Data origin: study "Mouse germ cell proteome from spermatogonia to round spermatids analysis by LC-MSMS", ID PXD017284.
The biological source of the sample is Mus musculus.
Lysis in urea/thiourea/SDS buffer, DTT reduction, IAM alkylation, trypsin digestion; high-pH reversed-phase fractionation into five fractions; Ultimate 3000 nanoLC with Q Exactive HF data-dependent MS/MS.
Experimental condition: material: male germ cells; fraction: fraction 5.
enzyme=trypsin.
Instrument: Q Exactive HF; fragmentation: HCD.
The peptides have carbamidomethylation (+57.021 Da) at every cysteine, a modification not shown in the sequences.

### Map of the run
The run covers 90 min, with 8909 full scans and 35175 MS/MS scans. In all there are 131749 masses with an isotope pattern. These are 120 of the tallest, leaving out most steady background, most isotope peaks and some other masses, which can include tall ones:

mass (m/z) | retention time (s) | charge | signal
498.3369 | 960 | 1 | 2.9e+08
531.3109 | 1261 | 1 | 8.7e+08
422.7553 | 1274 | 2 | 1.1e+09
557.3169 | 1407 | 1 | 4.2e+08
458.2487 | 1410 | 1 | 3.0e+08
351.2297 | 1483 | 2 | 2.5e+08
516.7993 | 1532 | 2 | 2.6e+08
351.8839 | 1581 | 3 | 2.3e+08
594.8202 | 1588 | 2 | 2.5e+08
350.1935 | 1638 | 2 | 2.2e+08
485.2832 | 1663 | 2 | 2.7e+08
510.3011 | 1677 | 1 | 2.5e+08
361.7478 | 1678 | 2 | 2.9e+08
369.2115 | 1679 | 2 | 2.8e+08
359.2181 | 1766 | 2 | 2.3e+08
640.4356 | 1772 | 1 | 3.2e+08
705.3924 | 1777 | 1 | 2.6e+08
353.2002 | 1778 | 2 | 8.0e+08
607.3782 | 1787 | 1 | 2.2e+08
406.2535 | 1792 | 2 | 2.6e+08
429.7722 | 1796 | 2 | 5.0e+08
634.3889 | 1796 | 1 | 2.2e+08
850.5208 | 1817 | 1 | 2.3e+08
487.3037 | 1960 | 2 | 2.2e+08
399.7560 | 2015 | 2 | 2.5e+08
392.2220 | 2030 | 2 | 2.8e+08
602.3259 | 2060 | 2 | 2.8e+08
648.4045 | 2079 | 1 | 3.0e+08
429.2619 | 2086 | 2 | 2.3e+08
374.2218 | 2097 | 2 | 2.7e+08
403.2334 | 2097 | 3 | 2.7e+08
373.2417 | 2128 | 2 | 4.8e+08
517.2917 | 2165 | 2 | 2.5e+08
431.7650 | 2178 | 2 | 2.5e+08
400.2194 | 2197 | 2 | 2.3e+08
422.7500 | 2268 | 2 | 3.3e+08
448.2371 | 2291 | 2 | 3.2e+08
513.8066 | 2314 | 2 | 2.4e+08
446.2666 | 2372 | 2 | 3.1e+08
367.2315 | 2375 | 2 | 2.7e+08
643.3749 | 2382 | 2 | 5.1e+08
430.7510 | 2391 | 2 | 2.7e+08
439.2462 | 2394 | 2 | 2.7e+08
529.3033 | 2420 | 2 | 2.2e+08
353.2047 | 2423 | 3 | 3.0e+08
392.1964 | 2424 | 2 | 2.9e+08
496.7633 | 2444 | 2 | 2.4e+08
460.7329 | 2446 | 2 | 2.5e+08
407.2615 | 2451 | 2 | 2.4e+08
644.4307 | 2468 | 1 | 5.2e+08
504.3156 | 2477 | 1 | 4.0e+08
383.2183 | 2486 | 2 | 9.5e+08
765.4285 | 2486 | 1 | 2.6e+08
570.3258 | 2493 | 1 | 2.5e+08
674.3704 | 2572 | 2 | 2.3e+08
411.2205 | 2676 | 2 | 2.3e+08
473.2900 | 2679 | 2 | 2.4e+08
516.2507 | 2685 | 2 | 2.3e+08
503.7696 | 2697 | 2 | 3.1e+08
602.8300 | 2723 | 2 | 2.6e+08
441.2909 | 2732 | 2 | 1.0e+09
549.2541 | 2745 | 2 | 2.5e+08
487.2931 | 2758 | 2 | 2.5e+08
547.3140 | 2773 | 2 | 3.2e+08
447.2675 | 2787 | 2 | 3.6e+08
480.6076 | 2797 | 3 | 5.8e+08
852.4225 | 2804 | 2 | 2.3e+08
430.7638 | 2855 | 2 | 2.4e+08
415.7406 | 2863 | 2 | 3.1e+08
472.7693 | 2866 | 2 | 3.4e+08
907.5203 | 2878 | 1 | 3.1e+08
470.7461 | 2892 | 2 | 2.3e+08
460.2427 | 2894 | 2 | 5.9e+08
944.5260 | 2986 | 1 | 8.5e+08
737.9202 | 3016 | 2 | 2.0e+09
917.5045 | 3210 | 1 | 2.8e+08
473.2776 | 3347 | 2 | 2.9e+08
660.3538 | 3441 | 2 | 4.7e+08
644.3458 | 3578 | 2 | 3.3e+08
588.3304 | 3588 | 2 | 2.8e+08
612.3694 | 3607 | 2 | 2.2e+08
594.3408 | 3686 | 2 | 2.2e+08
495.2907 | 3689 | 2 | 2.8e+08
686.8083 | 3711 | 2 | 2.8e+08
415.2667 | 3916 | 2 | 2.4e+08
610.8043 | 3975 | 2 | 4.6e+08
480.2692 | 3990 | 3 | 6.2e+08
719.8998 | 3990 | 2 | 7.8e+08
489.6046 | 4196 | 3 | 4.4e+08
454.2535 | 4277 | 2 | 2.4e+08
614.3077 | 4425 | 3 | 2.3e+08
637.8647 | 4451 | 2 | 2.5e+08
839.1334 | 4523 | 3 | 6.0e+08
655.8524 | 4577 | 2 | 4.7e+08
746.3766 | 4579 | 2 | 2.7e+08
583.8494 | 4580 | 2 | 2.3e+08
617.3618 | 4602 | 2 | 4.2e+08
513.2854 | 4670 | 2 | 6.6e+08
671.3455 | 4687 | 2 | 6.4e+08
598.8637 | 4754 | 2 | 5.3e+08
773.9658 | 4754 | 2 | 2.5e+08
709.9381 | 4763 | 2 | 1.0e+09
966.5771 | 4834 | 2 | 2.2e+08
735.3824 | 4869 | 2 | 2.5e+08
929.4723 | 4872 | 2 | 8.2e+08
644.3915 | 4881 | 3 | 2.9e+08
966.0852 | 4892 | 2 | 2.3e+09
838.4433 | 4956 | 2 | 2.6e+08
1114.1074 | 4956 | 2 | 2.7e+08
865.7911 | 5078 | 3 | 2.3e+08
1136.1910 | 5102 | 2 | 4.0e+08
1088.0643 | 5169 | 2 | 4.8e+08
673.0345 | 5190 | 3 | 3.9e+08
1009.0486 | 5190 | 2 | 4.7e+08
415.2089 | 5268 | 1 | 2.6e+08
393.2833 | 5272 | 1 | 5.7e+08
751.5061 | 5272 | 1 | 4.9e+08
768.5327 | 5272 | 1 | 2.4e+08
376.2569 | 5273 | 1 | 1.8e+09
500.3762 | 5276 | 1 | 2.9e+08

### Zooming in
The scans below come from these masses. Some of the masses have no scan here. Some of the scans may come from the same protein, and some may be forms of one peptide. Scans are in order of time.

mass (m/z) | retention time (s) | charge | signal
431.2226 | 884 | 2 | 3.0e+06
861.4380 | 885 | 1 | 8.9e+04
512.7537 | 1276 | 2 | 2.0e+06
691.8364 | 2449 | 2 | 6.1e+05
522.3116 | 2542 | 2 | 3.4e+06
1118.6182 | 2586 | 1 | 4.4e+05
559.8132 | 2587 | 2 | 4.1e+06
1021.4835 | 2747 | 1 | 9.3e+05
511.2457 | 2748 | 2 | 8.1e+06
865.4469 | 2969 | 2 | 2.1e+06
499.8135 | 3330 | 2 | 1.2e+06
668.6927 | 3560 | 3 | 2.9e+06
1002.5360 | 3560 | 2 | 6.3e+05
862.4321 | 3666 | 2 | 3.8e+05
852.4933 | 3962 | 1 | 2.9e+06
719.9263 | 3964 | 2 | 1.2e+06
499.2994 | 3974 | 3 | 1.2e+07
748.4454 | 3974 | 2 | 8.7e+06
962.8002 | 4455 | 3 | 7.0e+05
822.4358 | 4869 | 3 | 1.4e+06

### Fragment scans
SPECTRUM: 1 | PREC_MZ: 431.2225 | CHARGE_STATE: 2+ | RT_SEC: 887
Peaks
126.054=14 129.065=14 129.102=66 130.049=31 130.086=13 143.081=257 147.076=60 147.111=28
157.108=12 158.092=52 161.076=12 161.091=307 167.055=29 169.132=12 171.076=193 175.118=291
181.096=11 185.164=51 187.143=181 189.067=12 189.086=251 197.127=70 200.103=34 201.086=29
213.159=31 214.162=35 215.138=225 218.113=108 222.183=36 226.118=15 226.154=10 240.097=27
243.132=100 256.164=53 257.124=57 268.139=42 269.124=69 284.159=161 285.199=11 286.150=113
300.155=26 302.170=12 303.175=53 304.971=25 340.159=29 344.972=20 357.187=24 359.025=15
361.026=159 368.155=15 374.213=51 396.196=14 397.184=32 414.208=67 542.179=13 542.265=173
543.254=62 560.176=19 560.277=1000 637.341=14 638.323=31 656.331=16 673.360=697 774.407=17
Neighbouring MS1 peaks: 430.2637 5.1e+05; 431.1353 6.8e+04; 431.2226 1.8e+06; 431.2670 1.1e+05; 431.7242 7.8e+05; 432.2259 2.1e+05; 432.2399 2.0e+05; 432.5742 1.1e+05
Peptide: STLEGAQR
Confidence in the match: 99%
Fragment assignments:
* 129.065 = GA internal
* 157.108 = y1-H2O
* 158.092 = y1-NH3
* 161.091 = a2
* 171.076 = b2-H2O
* 175.118 = y1
* 187.143 = TL-CO internal
* 189.086 = b2
* 197.127 = TL-H2O internal
* 200.103 = AQ internal
* 215.138 = TL internal
* 243.132 = LE internal
* 257.124 = GAQ internal
* 284.159 = b3-H2O
* 286.150 = y2-NH3
* 300.155 = LEG internal
* 302.170 = b3
* 303.175 = y2
* 357.187 = y3-NH3
* 374.213 = y3
* 414.208 = y4-NH3
* 542.265 = y5-H2O
* 543.254 = y5-NH3
* 560.277 = y5
* 656.331 = y6-NH3
* 673.360 = y6
* 774.407 = y7

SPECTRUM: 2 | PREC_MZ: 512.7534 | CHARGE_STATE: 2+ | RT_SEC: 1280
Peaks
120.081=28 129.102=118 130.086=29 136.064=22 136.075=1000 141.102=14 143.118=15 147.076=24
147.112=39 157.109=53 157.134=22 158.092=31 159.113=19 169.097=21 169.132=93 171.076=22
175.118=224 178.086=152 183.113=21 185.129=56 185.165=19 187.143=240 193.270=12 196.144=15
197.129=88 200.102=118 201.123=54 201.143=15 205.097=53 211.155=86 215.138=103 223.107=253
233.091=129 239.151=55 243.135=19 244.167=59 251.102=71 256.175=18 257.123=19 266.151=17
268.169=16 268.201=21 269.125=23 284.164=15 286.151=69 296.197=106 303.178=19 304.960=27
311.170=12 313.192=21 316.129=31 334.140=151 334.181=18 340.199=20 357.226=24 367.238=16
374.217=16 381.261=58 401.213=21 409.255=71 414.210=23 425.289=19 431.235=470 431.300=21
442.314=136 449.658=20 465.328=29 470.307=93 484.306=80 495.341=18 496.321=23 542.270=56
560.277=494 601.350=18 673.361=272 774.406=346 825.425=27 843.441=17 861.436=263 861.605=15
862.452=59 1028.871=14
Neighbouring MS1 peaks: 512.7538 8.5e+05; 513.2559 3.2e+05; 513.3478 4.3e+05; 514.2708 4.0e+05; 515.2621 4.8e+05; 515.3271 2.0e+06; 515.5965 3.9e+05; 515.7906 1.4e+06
Relative to scan 1, this peptide measures about 163.06 Da heavier. The peaks in common include scan 1's y1, y2, y3, y5, y6 and y7.
Peptide: YSTLEGAQR
Confidence in the match: 99%
Fragment assignments:
* 136.075 = imm. Y
* 157.109 = y1-H2O
* 158.092 = y1-NH3
* 175.118 = y1
* 187.143 = TL-CO internal
* 197.129 = TL-H2O internal
* 200.102 = AQ internal
* 215.138 = TL internal
* 223.107 = a2
* 233.091 = b2-H2O
* 243.135 = LE internal
* 251.102 = b2
* 257.123 = GAQ internal
* 286.151 = y2-NH3
* 303.178 = y2
* 334.140 = b3-H2O
* 374.217 = y3
* 414.210 = y4-NH3
* 431.235 = y4
* 542.270 = y5-H2O
* 560.277 = y5
* 673.361 = y6
* 774.406 = y7
* 861.436 = y8

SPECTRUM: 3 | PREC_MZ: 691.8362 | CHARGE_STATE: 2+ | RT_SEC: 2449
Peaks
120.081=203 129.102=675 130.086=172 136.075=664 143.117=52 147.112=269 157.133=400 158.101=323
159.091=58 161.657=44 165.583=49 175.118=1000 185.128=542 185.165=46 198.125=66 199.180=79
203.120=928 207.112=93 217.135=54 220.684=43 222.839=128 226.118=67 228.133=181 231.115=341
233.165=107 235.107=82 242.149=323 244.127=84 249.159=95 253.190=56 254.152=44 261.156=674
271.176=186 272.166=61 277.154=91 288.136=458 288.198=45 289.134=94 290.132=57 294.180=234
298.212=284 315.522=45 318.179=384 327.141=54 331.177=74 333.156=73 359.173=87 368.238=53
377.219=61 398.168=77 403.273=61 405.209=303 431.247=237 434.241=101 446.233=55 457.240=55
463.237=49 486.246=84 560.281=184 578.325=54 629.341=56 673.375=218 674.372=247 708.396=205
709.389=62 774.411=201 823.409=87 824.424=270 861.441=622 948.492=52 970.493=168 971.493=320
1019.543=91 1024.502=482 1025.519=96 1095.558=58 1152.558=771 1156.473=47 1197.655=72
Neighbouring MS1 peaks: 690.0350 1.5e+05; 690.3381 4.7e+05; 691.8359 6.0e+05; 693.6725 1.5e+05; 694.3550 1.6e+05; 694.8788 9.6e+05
Compared with scan 2, this peptide measures about 358.17 Da heavier. The peaks in common include scan 2's y1, y5, y7 and y8.
Peptide: MVGAYSTLEGAQR
Confidence in the match: 99%
Fragment assignments:
* 136.075 = imm. Y
* 175.118 = y1
* 203.120 = a2
* 228.133 = VGA internal
* 231.115 = b2
* 288.136 = b3
* 331.177 = a4
* 359.173 = b4
* 560.281 = y5
* 774.411 = y7
* 823.409 = b8
* 861.441 = y8
* 1024.502 = y9
* 1095.558 = y10
* 1152.558 = y11

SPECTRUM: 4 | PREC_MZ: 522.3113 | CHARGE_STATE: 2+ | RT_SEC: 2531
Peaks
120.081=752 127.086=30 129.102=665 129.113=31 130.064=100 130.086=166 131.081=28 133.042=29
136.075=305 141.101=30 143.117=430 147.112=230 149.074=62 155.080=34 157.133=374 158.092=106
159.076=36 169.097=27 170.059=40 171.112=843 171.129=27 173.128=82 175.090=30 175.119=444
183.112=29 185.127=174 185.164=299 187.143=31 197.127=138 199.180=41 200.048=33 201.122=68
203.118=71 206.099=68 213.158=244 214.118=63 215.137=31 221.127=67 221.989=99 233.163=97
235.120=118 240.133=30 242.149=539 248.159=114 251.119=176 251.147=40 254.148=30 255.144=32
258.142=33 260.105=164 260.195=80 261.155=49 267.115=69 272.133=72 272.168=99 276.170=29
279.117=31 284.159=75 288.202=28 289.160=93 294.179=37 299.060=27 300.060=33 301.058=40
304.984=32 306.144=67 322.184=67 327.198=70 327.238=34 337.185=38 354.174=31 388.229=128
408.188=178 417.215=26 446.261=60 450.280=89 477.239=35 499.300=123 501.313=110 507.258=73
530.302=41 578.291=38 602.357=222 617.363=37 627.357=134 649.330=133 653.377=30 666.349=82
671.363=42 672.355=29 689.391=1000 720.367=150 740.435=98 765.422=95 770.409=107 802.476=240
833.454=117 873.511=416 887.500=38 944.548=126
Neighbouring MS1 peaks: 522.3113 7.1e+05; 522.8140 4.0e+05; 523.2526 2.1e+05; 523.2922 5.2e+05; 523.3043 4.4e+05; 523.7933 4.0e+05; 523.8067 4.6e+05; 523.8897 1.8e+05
Peptide: VAAISTIVNR
Confidence in the match: 99%
Fragment assignments:
* 129.113 = imm. R
* 143.117 = a2
* 158.092 = y1-NH3
* 171.112 = b2
* 175.119 = y1
* 242.149 = b3
* 272.133 = y2-NH3
* 289.160 = y2
* 388.229 = y3
* 501.313 = y4
* 602.357 = y5
* 689.391 = y6
* 802.476 = y7
* 873.511 = y8
* 944.548 = y9

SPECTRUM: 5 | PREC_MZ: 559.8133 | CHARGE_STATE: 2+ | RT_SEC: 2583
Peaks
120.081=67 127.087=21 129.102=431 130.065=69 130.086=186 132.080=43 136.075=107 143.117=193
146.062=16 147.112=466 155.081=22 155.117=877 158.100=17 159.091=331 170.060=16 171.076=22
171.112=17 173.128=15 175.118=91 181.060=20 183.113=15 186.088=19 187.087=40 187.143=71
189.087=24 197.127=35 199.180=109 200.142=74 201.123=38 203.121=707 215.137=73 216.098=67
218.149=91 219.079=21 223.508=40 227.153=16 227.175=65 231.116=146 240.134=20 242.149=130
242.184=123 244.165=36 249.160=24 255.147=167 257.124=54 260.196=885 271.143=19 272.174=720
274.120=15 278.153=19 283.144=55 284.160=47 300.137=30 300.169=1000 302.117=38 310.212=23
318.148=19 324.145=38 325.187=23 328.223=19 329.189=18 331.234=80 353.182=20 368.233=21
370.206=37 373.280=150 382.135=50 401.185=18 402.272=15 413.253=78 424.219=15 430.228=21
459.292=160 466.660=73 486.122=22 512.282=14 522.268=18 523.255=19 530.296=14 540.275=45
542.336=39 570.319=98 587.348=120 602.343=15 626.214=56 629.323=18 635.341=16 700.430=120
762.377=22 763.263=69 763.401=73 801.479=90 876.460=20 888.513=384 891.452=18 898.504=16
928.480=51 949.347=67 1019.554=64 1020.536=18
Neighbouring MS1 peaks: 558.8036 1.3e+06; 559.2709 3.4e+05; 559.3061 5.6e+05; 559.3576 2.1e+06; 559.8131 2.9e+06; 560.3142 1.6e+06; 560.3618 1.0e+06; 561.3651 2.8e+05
Peptide: VMSTLQGALAK
Confidence in the match: 99%
Fragment assignments:
* 129.102 = y1-H2O
* 130.086 = y1-NH3
* 147.112 = y1
* 201.123 = y2-NH3
* 203.121 = a2
* 218.149 = y2
* 231.116 = b2
* 242.149 = GAL internal
* 257.124 = QGA internal
* 300.137 = b3-H2O
* 318.148 = b3
* 331.234 = y3
* 370.206 = LQGA internal
* 401.185 = b4-H2O
* 402.272 = y4
* 430.228 = STLQ internal
* 459.292 = y5
* 570.319 = y6-NH3
* 587.348 = y6
* 700.430 = y7
* 801.479 = y8
* 888.513 = y9
* 1019.554 = y10

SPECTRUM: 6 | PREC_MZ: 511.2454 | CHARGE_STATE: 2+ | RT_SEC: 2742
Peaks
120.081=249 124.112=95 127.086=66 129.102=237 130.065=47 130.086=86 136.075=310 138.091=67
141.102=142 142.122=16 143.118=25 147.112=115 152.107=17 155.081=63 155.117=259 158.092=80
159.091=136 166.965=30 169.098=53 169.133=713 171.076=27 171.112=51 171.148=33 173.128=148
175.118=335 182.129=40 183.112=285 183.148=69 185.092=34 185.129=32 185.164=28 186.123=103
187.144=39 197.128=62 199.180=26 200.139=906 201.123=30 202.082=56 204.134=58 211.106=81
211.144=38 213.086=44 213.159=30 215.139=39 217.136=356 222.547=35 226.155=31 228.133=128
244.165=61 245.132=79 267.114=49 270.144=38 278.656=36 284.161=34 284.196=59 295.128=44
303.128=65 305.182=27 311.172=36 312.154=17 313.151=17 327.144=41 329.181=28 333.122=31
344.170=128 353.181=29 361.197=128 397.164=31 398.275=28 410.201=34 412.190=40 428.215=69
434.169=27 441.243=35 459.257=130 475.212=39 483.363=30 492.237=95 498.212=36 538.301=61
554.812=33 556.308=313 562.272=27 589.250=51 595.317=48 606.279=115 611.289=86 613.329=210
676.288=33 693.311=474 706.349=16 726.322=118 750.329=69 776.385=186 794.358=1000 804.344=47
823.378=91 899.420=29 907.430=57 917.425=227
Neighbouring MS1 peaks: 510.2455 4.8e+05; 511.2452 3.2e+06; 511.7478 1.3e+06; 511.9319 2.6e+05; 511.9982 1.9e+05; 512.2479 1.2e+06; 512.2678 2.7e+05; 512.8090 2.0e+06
Peptide: NLTSNMWR
Confidence in the match: 99%
Fragment assignments:
* 158.092 = y1-NH3
* 159.091 = imm. W
* 175.118 = y1
* 200.139 = a2
* 211.106 = b2-NH3
* 228.133 = b2
* 295.128 = y4-NH3++
* 303.128 = TSN internal
* 311.172 = b3-H2O
* 312.154 = b3-NH3
* 329.181 = b3
* 333.122 = SNM internal
* 344.170 = y2-NH3
* 361.197 = y2
* 434.169 = TSNM internal
* 475.212 = y3-NH3
* 492.237 = y3
* 589.250 = y4-NH3
* 606.279 = y4
* 676.288 = y5-NH3
* 693.311 = y5
* 794.358 = y6

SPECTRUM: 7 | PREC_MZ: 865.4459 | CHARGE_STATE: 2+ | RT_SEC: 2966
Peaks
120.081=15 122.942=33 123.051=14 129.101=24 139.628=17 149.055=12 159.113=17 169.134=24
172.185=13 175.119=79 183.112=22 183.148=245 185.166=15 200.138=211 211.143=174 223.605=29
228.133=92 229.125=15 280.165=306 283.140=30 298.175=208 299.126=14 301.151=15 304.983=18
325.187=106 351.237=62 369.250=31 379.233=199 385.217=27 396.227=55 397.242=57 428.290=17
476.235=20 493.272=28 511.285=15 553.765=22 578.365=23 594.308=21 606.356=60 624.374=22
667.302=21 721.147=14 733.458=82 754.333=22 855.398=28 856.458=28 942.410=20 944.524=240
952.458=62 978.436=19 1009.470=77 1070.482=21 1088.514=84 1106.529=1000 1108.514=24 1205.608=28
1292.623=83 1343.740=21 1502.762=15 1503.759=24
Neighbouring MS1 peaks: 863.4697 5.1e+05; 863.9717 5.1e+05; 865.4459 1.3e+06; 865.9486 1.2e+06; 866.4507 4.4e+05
Peptide: NLPISVPGPSSSTASTSK
Confidence in the match: 99%
Fragment assignments:
* 129.101 = y1-H2O
* 183.148 = LP-CO internal
* 200.138 = a2
* 211.143 = LP internal
* 228.133 = b2
* 280.165 = PIS-H2O internal
* 298.175 = PIS internal
* 325.187 = b3
* 397.242 = PISV internal
* 476.235 = y5-NH3
* 553.765 = y12++
* 594.308 = y6
* 606.356 = b6-H2O
* 624.374 = b6
* 855.398 = y9
* 856.458 = p-H2O++
* 944.524 = b10-H2O
* 952.458 = y10
* 1009.470 = y11
* 1088.514 = y12-H2O
* 1106.529 = y12
* 1205.608 = y13
* 1292.623 = y14
* 1502.762 = y16
* 1503.759 = y16 iso1

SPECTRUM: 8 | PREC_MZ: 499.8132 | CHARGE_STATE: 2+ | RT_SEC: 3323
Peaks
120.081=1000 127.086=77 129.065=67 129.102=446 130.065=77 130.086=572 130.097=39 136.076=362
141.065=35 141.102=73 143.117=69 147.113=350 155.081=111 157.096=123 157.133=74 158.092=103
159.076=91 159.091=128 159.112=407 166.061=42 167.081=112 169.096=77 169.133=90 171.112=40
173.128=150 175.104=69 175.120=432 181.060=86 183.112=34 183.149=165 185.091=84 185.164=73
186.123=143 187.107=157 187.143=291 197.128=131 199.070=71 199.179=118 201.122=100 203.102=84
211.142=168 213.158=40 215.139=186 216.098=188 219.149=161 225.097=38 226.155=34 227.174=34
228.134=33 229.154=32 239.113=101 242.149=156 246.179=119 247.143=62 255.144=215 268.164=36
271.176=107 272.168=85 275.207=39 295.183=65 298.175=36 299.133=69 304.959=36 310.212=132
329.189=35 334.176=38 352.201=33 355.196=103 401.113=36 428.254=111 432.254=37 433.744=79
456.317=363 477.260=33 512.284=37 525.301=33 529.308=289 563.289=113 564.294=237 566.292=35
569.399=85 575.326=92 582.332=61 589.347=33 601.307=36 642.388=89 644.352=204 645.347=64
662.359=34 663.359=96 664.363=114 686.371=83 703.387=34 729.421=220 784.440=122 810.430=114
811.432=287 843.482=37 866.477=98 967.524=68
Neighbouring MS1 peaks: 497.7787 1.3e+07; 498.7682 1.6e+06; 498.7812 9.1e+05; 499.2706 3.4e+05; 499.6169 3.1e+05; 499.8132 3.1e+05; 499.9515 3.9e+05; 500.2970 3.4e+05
Peptide: SQTILPLVK
Confidence in the match: 99%
Fragment assignments:
* 129.102 = y1-H2O
* 130.086 = y1-NH3
* 147.113 = y1
* 199.070 = b2-NH3
* 216.098 = b2
* 229.154 = y2-NH3
* 246.179 = y2
* 299.133 = b3-H2O
* 456.317 = y4
* 525.301 = b5-H2O
* 569.399 = y5

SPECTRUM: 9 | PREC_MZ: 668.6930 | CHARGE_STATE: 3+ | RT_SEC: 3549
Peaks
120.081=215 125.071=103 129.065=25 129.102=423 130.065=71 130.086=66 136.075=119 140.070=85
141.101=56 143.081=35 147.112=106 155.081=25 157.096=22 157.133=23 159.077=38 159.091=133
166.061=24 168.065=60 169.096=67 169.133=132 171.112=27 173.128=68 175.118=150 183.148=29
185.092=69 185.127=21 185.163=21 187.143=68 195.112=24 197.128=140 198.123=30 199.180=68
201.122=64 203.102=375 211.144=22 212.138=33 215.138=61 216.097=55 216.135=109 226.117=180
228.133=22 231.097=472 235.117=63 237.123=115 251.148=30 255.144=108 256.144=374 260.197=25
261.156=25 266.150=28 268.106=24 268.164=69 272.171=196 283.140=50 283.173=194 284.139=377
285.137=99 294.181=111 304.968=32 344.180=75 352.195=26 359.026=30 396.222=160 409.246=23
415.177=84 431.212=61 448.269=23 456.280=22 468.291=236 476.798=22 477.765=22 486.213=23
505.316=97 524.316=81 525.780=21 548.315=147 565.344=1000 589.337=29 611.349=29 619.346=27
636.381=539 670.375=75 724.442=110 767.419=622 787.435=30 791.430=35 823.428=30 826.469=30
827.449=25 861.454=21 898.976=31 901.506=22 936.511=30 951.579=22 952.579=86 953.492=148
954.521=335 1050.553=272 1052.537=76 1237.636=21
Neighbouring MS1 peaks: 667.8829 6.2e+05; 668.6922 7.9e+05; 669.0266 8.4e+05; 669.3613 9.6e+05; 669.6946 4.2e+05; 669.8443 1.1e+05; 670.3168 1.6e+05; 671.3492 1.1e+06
Peptide: TELSKPVAQPWMAPPVPR
Confidence in the match: 99%
Fragment assignments:
* 141.101 = AP-CO internal
* 159.091 = imm. W
* 169.096 = AP internal
* 169.133 = PV-CO internal
* 171.112 = VA internal
* 173.128 = LS-CO internal
* 175.118 = y1
* 195.112 = PP internal
* 197.128 = PV internal
* 198.123 = QP-CO internal
* 201.122 = LS internal
* 203.102 = a2
* 216.135 = SK internal
* 226.117 = QP internal
* 231.097 = b2
* 255.144 = y2-NH3
* 256.144 = PW-CO internal
* 266.150 = APP internal
* 268.164 = PVA internal
* 272.171 = y2
* 283.173 = y5++
* 284.139 = PW internal
* 294.181 = PPV internal
* 344.180 = b3
* 396.222 = PVAQ internal
* 415.177 = PWM internal
* 431.212 = b4
* 468.291 = y4
* 477.765 = b9++
* 486.213 = PWMA internal
* 525.780 = y9++
* 548.315 = y5-NH3
* 565.344 = y5
* 636.381 = y6
* 767.419 = y7
* 787.435 = y14++
* 826.469 = b8
* 936.511 = b9-H2O
* 953.492 = y8
* 954.521 = b9
* 1050.553 = y9

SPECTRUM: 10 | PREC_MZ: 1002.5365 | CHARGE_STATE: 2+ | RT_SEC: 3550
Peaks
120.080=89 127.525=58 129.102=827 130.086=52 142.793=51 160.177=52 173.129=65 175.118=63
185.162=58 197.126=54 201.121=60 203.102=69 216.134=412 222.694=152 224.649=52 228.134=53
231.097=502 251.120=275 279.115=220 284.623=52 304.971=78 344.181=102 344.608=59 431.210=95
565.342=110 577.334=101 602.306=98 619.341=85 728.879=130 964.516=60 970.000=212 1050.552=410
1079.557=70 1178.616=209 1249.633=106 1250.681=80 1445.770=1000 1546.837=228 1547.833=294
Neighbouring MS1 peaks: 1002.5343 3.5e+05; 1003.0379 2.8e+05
The same neutral mass as scan 9, in a different charge state and at about the same time. The peaks in common include that scan's b2, b3, b4, y1, y5 and y9.
Peptide: TELSKPVAQPWMAPPVPR
Confidence in the match: 99%
Fragment assignments:
* 173.129 = LS-CO internal
* 175.118 = y1
* 197.126 = PV internal
* 201.121 = LS internal
* 203.102 = a2
* 216.134 = SK internal
* 231.097 = b2
* 344.181 = b3
* 431.210 = b4
* 565.342 = y5
* 1050.552 = y9
* 1178.616 = y10
* 1249.633 = y11
* 1445.770 = y13

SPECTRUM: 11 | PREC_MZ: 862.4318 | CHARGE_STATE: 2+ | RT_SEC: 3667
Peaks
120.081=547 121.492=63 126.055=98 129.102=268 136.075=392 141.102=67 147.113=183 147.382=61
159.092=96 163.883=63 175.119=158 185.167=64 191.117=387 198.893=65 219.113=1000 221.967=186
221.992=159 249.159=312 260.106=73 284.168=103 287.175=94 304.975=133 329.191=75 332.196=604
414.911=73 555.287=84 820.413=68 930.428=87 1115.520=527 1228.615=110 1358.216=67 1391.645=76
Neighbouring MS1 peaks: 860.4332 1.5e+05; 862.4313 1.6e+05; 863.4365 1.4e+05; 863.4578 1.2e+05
Peptide: AFLYLGQNNFAEAHK selected as M+1
Confidence in the match: 99%
Fragment assignments:
* 120.081 = imm. F
* 129.102 = y1-H2O
* 136.075 = imm. Y
* 147.113 = y1
* 191.117 = a2
* 219.113 = b2
* 284.168 = y2
* 332.196 = b3
* 555.287 = y5
* 930.428 = y8
* 1115.520 = y10
* 1228.615 = y11
* 1391.645 = y12

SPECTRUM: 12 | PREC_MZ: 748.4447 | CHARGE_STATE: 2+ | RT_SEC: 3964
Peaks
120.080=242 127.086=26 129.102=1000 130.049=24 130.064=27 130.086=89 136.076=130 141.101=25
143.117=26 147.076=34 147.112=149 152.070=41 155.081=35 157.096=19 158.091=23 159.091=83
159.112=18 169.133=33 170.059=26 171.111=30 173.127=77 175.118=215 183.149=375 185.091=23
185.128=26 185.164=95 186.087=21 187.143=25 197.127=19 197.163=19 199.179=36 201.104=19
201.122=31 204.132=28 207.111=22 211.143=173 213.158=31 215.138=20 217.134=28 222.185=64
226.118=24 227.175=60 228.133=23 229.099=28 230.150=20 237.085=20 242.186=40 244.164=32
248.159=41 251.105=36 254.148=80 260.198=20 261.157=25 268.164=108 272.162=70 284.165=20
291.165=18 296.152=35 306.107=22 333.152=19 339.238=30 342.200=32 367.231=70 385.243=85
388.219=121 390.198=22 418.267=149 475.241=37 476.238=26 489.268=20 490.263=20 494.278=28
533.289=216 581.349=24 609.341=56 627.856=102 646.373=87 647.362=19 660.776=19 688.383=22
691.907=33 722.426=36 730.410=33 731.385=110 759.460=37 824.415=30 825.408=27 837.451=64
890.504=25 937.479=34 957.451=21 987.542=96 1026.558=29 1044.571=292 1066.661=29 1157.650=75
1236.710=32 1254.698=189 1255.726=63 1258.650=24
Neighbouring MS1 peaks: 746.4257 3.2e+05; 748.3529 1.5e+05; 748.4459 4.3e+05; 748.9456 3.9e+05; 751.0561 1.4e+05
Peptide: IKPLGPMLLN[Deamidated]GLTK
Confidence in the match: 99%
Fragment assignments:
* 129.102 = y1-H2O
* 130.086 = y1-NH3
* 147.112 = y1
* 230.150 = y2-H2O
* 242.186 = b2
* 248.159 = y2
* 254.148 = GLT-H2O internal
* 268.164 = PLG internal
* 272.162 = GLT internal
* 339.238 = b3
* 342.200 = LLN[Deamidated] internal
* 418.267 = y4
* 494.278 = y9++
* 533.289 = y5
* 609.341 = PLGPML internal
* 627.856 = y12++
* 646.373 = y6
* 691.907 = y13++
* 759.460 = y7
* 890.504 = y8
* 987.542 = y9
* 1026.558 = y10-H2O
* 1044.571 = y10
* 1157.650 = y11
* 1236.710 = y12-H2O
* 1254.698 = y12

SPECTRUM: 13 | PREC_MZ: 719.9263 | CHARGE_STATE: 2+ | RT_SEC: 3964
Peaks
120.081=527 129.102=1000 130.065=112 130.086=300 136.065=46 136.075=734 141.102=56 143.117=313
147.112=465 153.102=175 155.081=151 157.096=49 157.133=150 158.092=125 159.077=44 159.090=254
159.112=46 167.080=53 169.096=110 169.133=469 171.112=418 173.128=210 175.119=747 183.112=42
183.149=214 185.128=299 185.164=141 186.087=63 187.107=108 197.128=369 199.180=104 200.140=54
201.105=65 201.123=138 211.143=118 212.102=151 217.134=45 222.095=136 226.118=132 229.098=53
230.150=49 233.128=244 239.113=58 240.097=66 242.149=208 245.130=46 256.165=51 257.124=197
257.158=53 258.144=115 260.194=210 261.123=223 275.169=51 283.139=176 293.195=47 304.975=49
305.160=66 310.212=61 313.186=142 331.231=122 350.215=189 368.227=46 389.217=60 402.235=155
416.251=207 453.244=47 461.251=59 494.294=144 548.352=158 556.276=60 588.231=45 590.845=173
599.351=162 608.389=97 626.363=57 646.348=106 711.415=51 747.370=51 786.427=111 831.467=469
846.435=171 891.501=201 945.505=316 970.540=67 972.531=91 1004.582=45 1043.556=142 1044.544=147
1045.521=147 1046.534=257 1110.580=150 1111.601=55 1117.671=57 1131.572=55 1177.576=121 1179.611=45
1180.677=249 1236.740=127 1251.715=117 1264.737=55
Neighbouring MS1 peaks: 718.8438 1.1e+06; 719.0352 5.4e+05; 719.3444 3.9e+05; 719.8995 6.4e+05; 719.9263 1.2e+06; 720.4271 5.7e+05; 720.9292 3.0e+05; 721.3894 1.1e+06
Peptide: AVAPLRPGELLFR
Confidence in the match: 99%
Fragment assignments:
* 120.081 = imm. F
* 143.117 = a2
* 153.102 = b2-H2O
* 158.092 = y1-NH3
* 171.112 = b2
* 175.119 = y1
* 242.149 = b3
* 305.160 = y2-NH3
* 494.294 = y8++
* 548.352 = y4
* 590.845 = y10-NH3++
* 599.351 = y10++
* 608.389 = b6
* 626.363 = y11-NH3++
* 711.415 = p-NH3++
* 831.467 = y7
* 891.501 = b9
* 970.540 = y8-NH3
* 1004.582 = b10
* 1117.671 = b11
* 1180.677 = y10-NH3
* 1236.740 = a12
* 1251.715 = y11-NH3
* 1264.737 = b12
Probably mixed in: KTVTAMDVVYALK (2+), giving y1 147.112, b2 230.150, y2 260.194, y3 331.231, b7 747.370, b8 846.435, b9 945.505, y10 1110.580, b11 1179.611

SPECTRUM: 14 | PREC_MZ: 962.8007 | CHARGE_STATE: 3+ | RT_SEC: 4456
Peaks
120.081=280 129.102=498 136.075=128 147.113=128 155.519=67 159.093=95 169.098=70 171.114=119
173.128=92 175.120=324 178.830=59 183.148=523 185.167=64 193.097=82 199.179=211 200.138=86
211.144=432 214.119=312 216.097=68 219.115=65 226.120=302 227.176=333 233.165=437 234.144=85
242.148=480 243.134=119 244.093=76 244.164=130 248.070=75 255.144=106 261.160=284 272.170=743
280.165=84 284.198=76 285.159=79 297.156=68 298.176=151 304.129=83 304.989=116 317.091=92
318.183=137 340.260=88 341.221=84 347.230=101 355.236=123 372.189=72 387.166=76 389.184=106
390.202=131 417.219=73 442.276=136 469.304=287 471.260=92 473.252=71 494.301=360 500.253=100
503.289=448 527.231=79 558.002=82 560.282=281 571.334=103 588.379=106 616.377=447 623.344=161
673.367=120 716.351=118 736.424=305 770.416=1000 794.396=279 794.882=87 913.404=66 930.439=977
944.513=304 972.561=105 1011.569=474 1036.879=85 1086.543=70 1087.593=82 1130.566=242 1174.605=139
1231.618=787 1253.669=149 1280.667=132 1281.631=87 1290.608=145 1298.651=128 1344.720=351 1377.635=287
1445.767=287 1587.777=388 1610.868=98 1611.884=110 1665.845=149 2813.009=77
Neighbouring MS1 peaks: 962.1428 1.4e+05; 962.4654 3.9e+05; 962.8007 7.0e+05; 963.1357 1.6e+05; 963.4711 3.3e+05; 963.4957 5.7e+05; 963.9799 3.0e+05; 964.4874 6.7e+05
Peptide: LQIASGPQEMSGVPLSCSICPLSSNPR selected as M+1
Confidence in the match: 99%
Fragment assignments:
* 175.120 = y1
* 216.097 = ASG internal
* 242.148 = b2
* 255.144 = y2-NH3
* 272.170 = y2
* 280.165 = PLS-H2O internal
* 298.176 = PLS internal
* 355.236 = b3
* 473.252 = y4
* 560.282 = y5
* 673.367 = y6
* 770.416 = y7
* 794.396 = y14++
* 913.404 = y8-NH3
* 930.439 = y8
* 1130.566 = y10
* 1281.631 = b13-NH3
* 1290.608 = y11
* 1298.651 = b13
* 1377.635 = y12
* 1587.777 = y14

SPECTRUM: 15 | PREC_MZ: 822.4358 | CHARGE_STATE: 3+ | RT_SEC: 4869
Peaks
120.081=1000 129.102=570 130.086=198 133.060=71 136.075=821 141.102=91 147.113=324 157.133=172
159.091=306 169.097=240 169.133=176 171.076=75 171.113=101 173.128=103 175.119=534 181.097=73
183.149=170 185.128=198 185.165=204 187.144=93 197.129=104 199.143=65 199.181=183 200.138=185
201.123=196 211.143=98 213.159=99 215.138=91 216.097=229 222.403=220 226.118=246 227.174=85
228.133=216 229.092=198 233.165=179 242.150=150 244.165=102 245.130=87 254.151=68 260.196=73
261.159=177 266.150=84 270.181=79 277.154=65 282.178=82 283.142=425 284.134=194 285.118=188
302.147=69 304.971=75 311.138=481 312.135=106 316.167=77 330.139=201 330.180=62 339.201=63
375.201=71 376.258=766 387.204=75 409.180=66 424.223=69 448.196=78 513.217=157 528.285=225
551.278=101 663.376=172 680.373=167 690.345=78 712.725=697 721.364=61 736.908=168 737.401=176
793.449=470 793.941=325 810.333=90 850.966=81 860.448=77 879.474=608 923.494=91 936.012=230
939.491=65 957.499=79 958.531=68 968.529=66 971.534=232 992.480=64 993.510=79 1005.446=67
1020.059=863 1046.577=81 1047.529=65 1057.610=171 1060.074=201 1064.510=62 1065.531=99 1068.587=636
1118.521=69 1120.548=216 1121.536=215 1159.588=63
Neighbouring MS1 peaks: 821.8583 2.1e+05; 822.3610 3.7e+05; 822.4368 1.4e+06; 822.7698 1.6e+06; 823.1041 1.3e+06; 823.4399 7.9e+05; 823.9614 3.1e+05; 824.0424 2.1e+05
Peptide: GGNTPPALGDLFAGGFPVLRPAGQR
Confidence in the match: 99%
Fragment assignments:
* 120.081 = imm. F
* 175.119 = y1
* 226.118 = PAG internal
* 229.092 = b3
* 242.150 = ALG internal
* 266.150 = PPA internal
* 302.147 = a4
* 330.139 = b4
* 339.201 = PALG internal
* 409.180 = b5-H2O
* 528.285 = y5
* 551.278 = PPALGD internal
* 663.376 = y13++
* 736.908 = y14++
* 793.449 = y15++
* 850.966 = y16++
* 879.474 = y17++
* 936.012 = y18++
* 971.534 = y19++
* 1020.059 = y20++
* 1060.074 = y21-NH3++
* 1068.587 = y21++

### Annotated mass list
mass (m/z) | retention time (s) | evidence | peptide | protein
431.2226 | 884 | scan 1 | STLEGAQR | Ecpas
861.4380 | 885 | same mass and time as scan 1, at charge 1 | STLEGAQR | Ecpas
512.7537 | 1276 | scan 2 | YSTLEGAQR | Ecpas
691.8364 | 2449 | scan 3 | MVGAYSTLEGAQR | Ecpas
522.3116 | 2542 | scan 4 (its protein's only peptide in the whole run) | VAAISTIVNR | Pnpla8 (rests on one peptide)
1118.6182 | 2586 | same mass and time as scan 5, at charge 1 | VMSTLQGALAK | Bub1b
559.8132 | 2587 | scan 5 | VMSTLQGALAK | Bub1b
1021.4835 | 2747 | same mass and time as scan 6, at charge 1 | NLTSNMWR | Ecpas
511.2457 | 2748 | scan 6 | NLTSNMWR | Ecpas
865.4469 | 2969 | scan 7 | NLPISVPGPSSSTASTSK | Ppp4r4
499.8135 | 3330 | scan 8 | SQTILPLVK | Ppp4r4
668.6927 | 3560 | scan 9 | TELSKPVAQPWMAPPVPR | Bub1b
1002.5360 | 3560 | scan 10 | TELSKPVAQPWMAPPVPR | Bub1b
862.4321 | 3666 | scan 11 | AFLYLGQNNFAEAHK selected as M+1 | Trappc12
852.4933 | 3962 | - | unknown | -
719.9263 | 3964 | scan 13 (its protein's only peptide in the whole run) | AVAPLRPGELLFR | Smyd3 (rests on one peptide)
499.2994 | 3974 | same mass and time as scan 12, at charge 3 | IKPLGPMLLN[Deamidated]GLTK | Ecpas
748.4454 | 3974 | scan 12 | IKPLGPMLLN[Deamidated]GLTK | Ecpas
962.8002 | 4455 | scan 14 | LQIASGPQEMSGVPLSCSICPLSSNPR selected as M+1 | Bub1b
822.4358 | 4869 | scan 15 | GGNTPPALGDLFAGGFPVLRPAGQR | Wipf3

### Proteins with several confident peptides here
- Scans 1, 2, 3, 6 and 12: 5 peptides of Proteasome adapter and scaffold protein ECM29 (Ecpas, Q6PDI5). These scans cover residues 386-399, 461-473 and 1165-1172 of its 1840 residues.
- Scans 5, 9, 10 and 14: 3 peptides of Mitotic checkpoint serine/threonine-protein kinase BUB1 beta (Bub1b, Q9Z1S0). These scans cover residues 30-40, 278-295 and 473-499 of its 1052 residues.
- Scans 7 and 8: 2 peptides of Serine/threonine-protein phosphatase 4 regulatory subunit 4 (Ppp4r4, Q8C0Y0). These scans cover residues 290-298 and 748-765 of its 875 residues.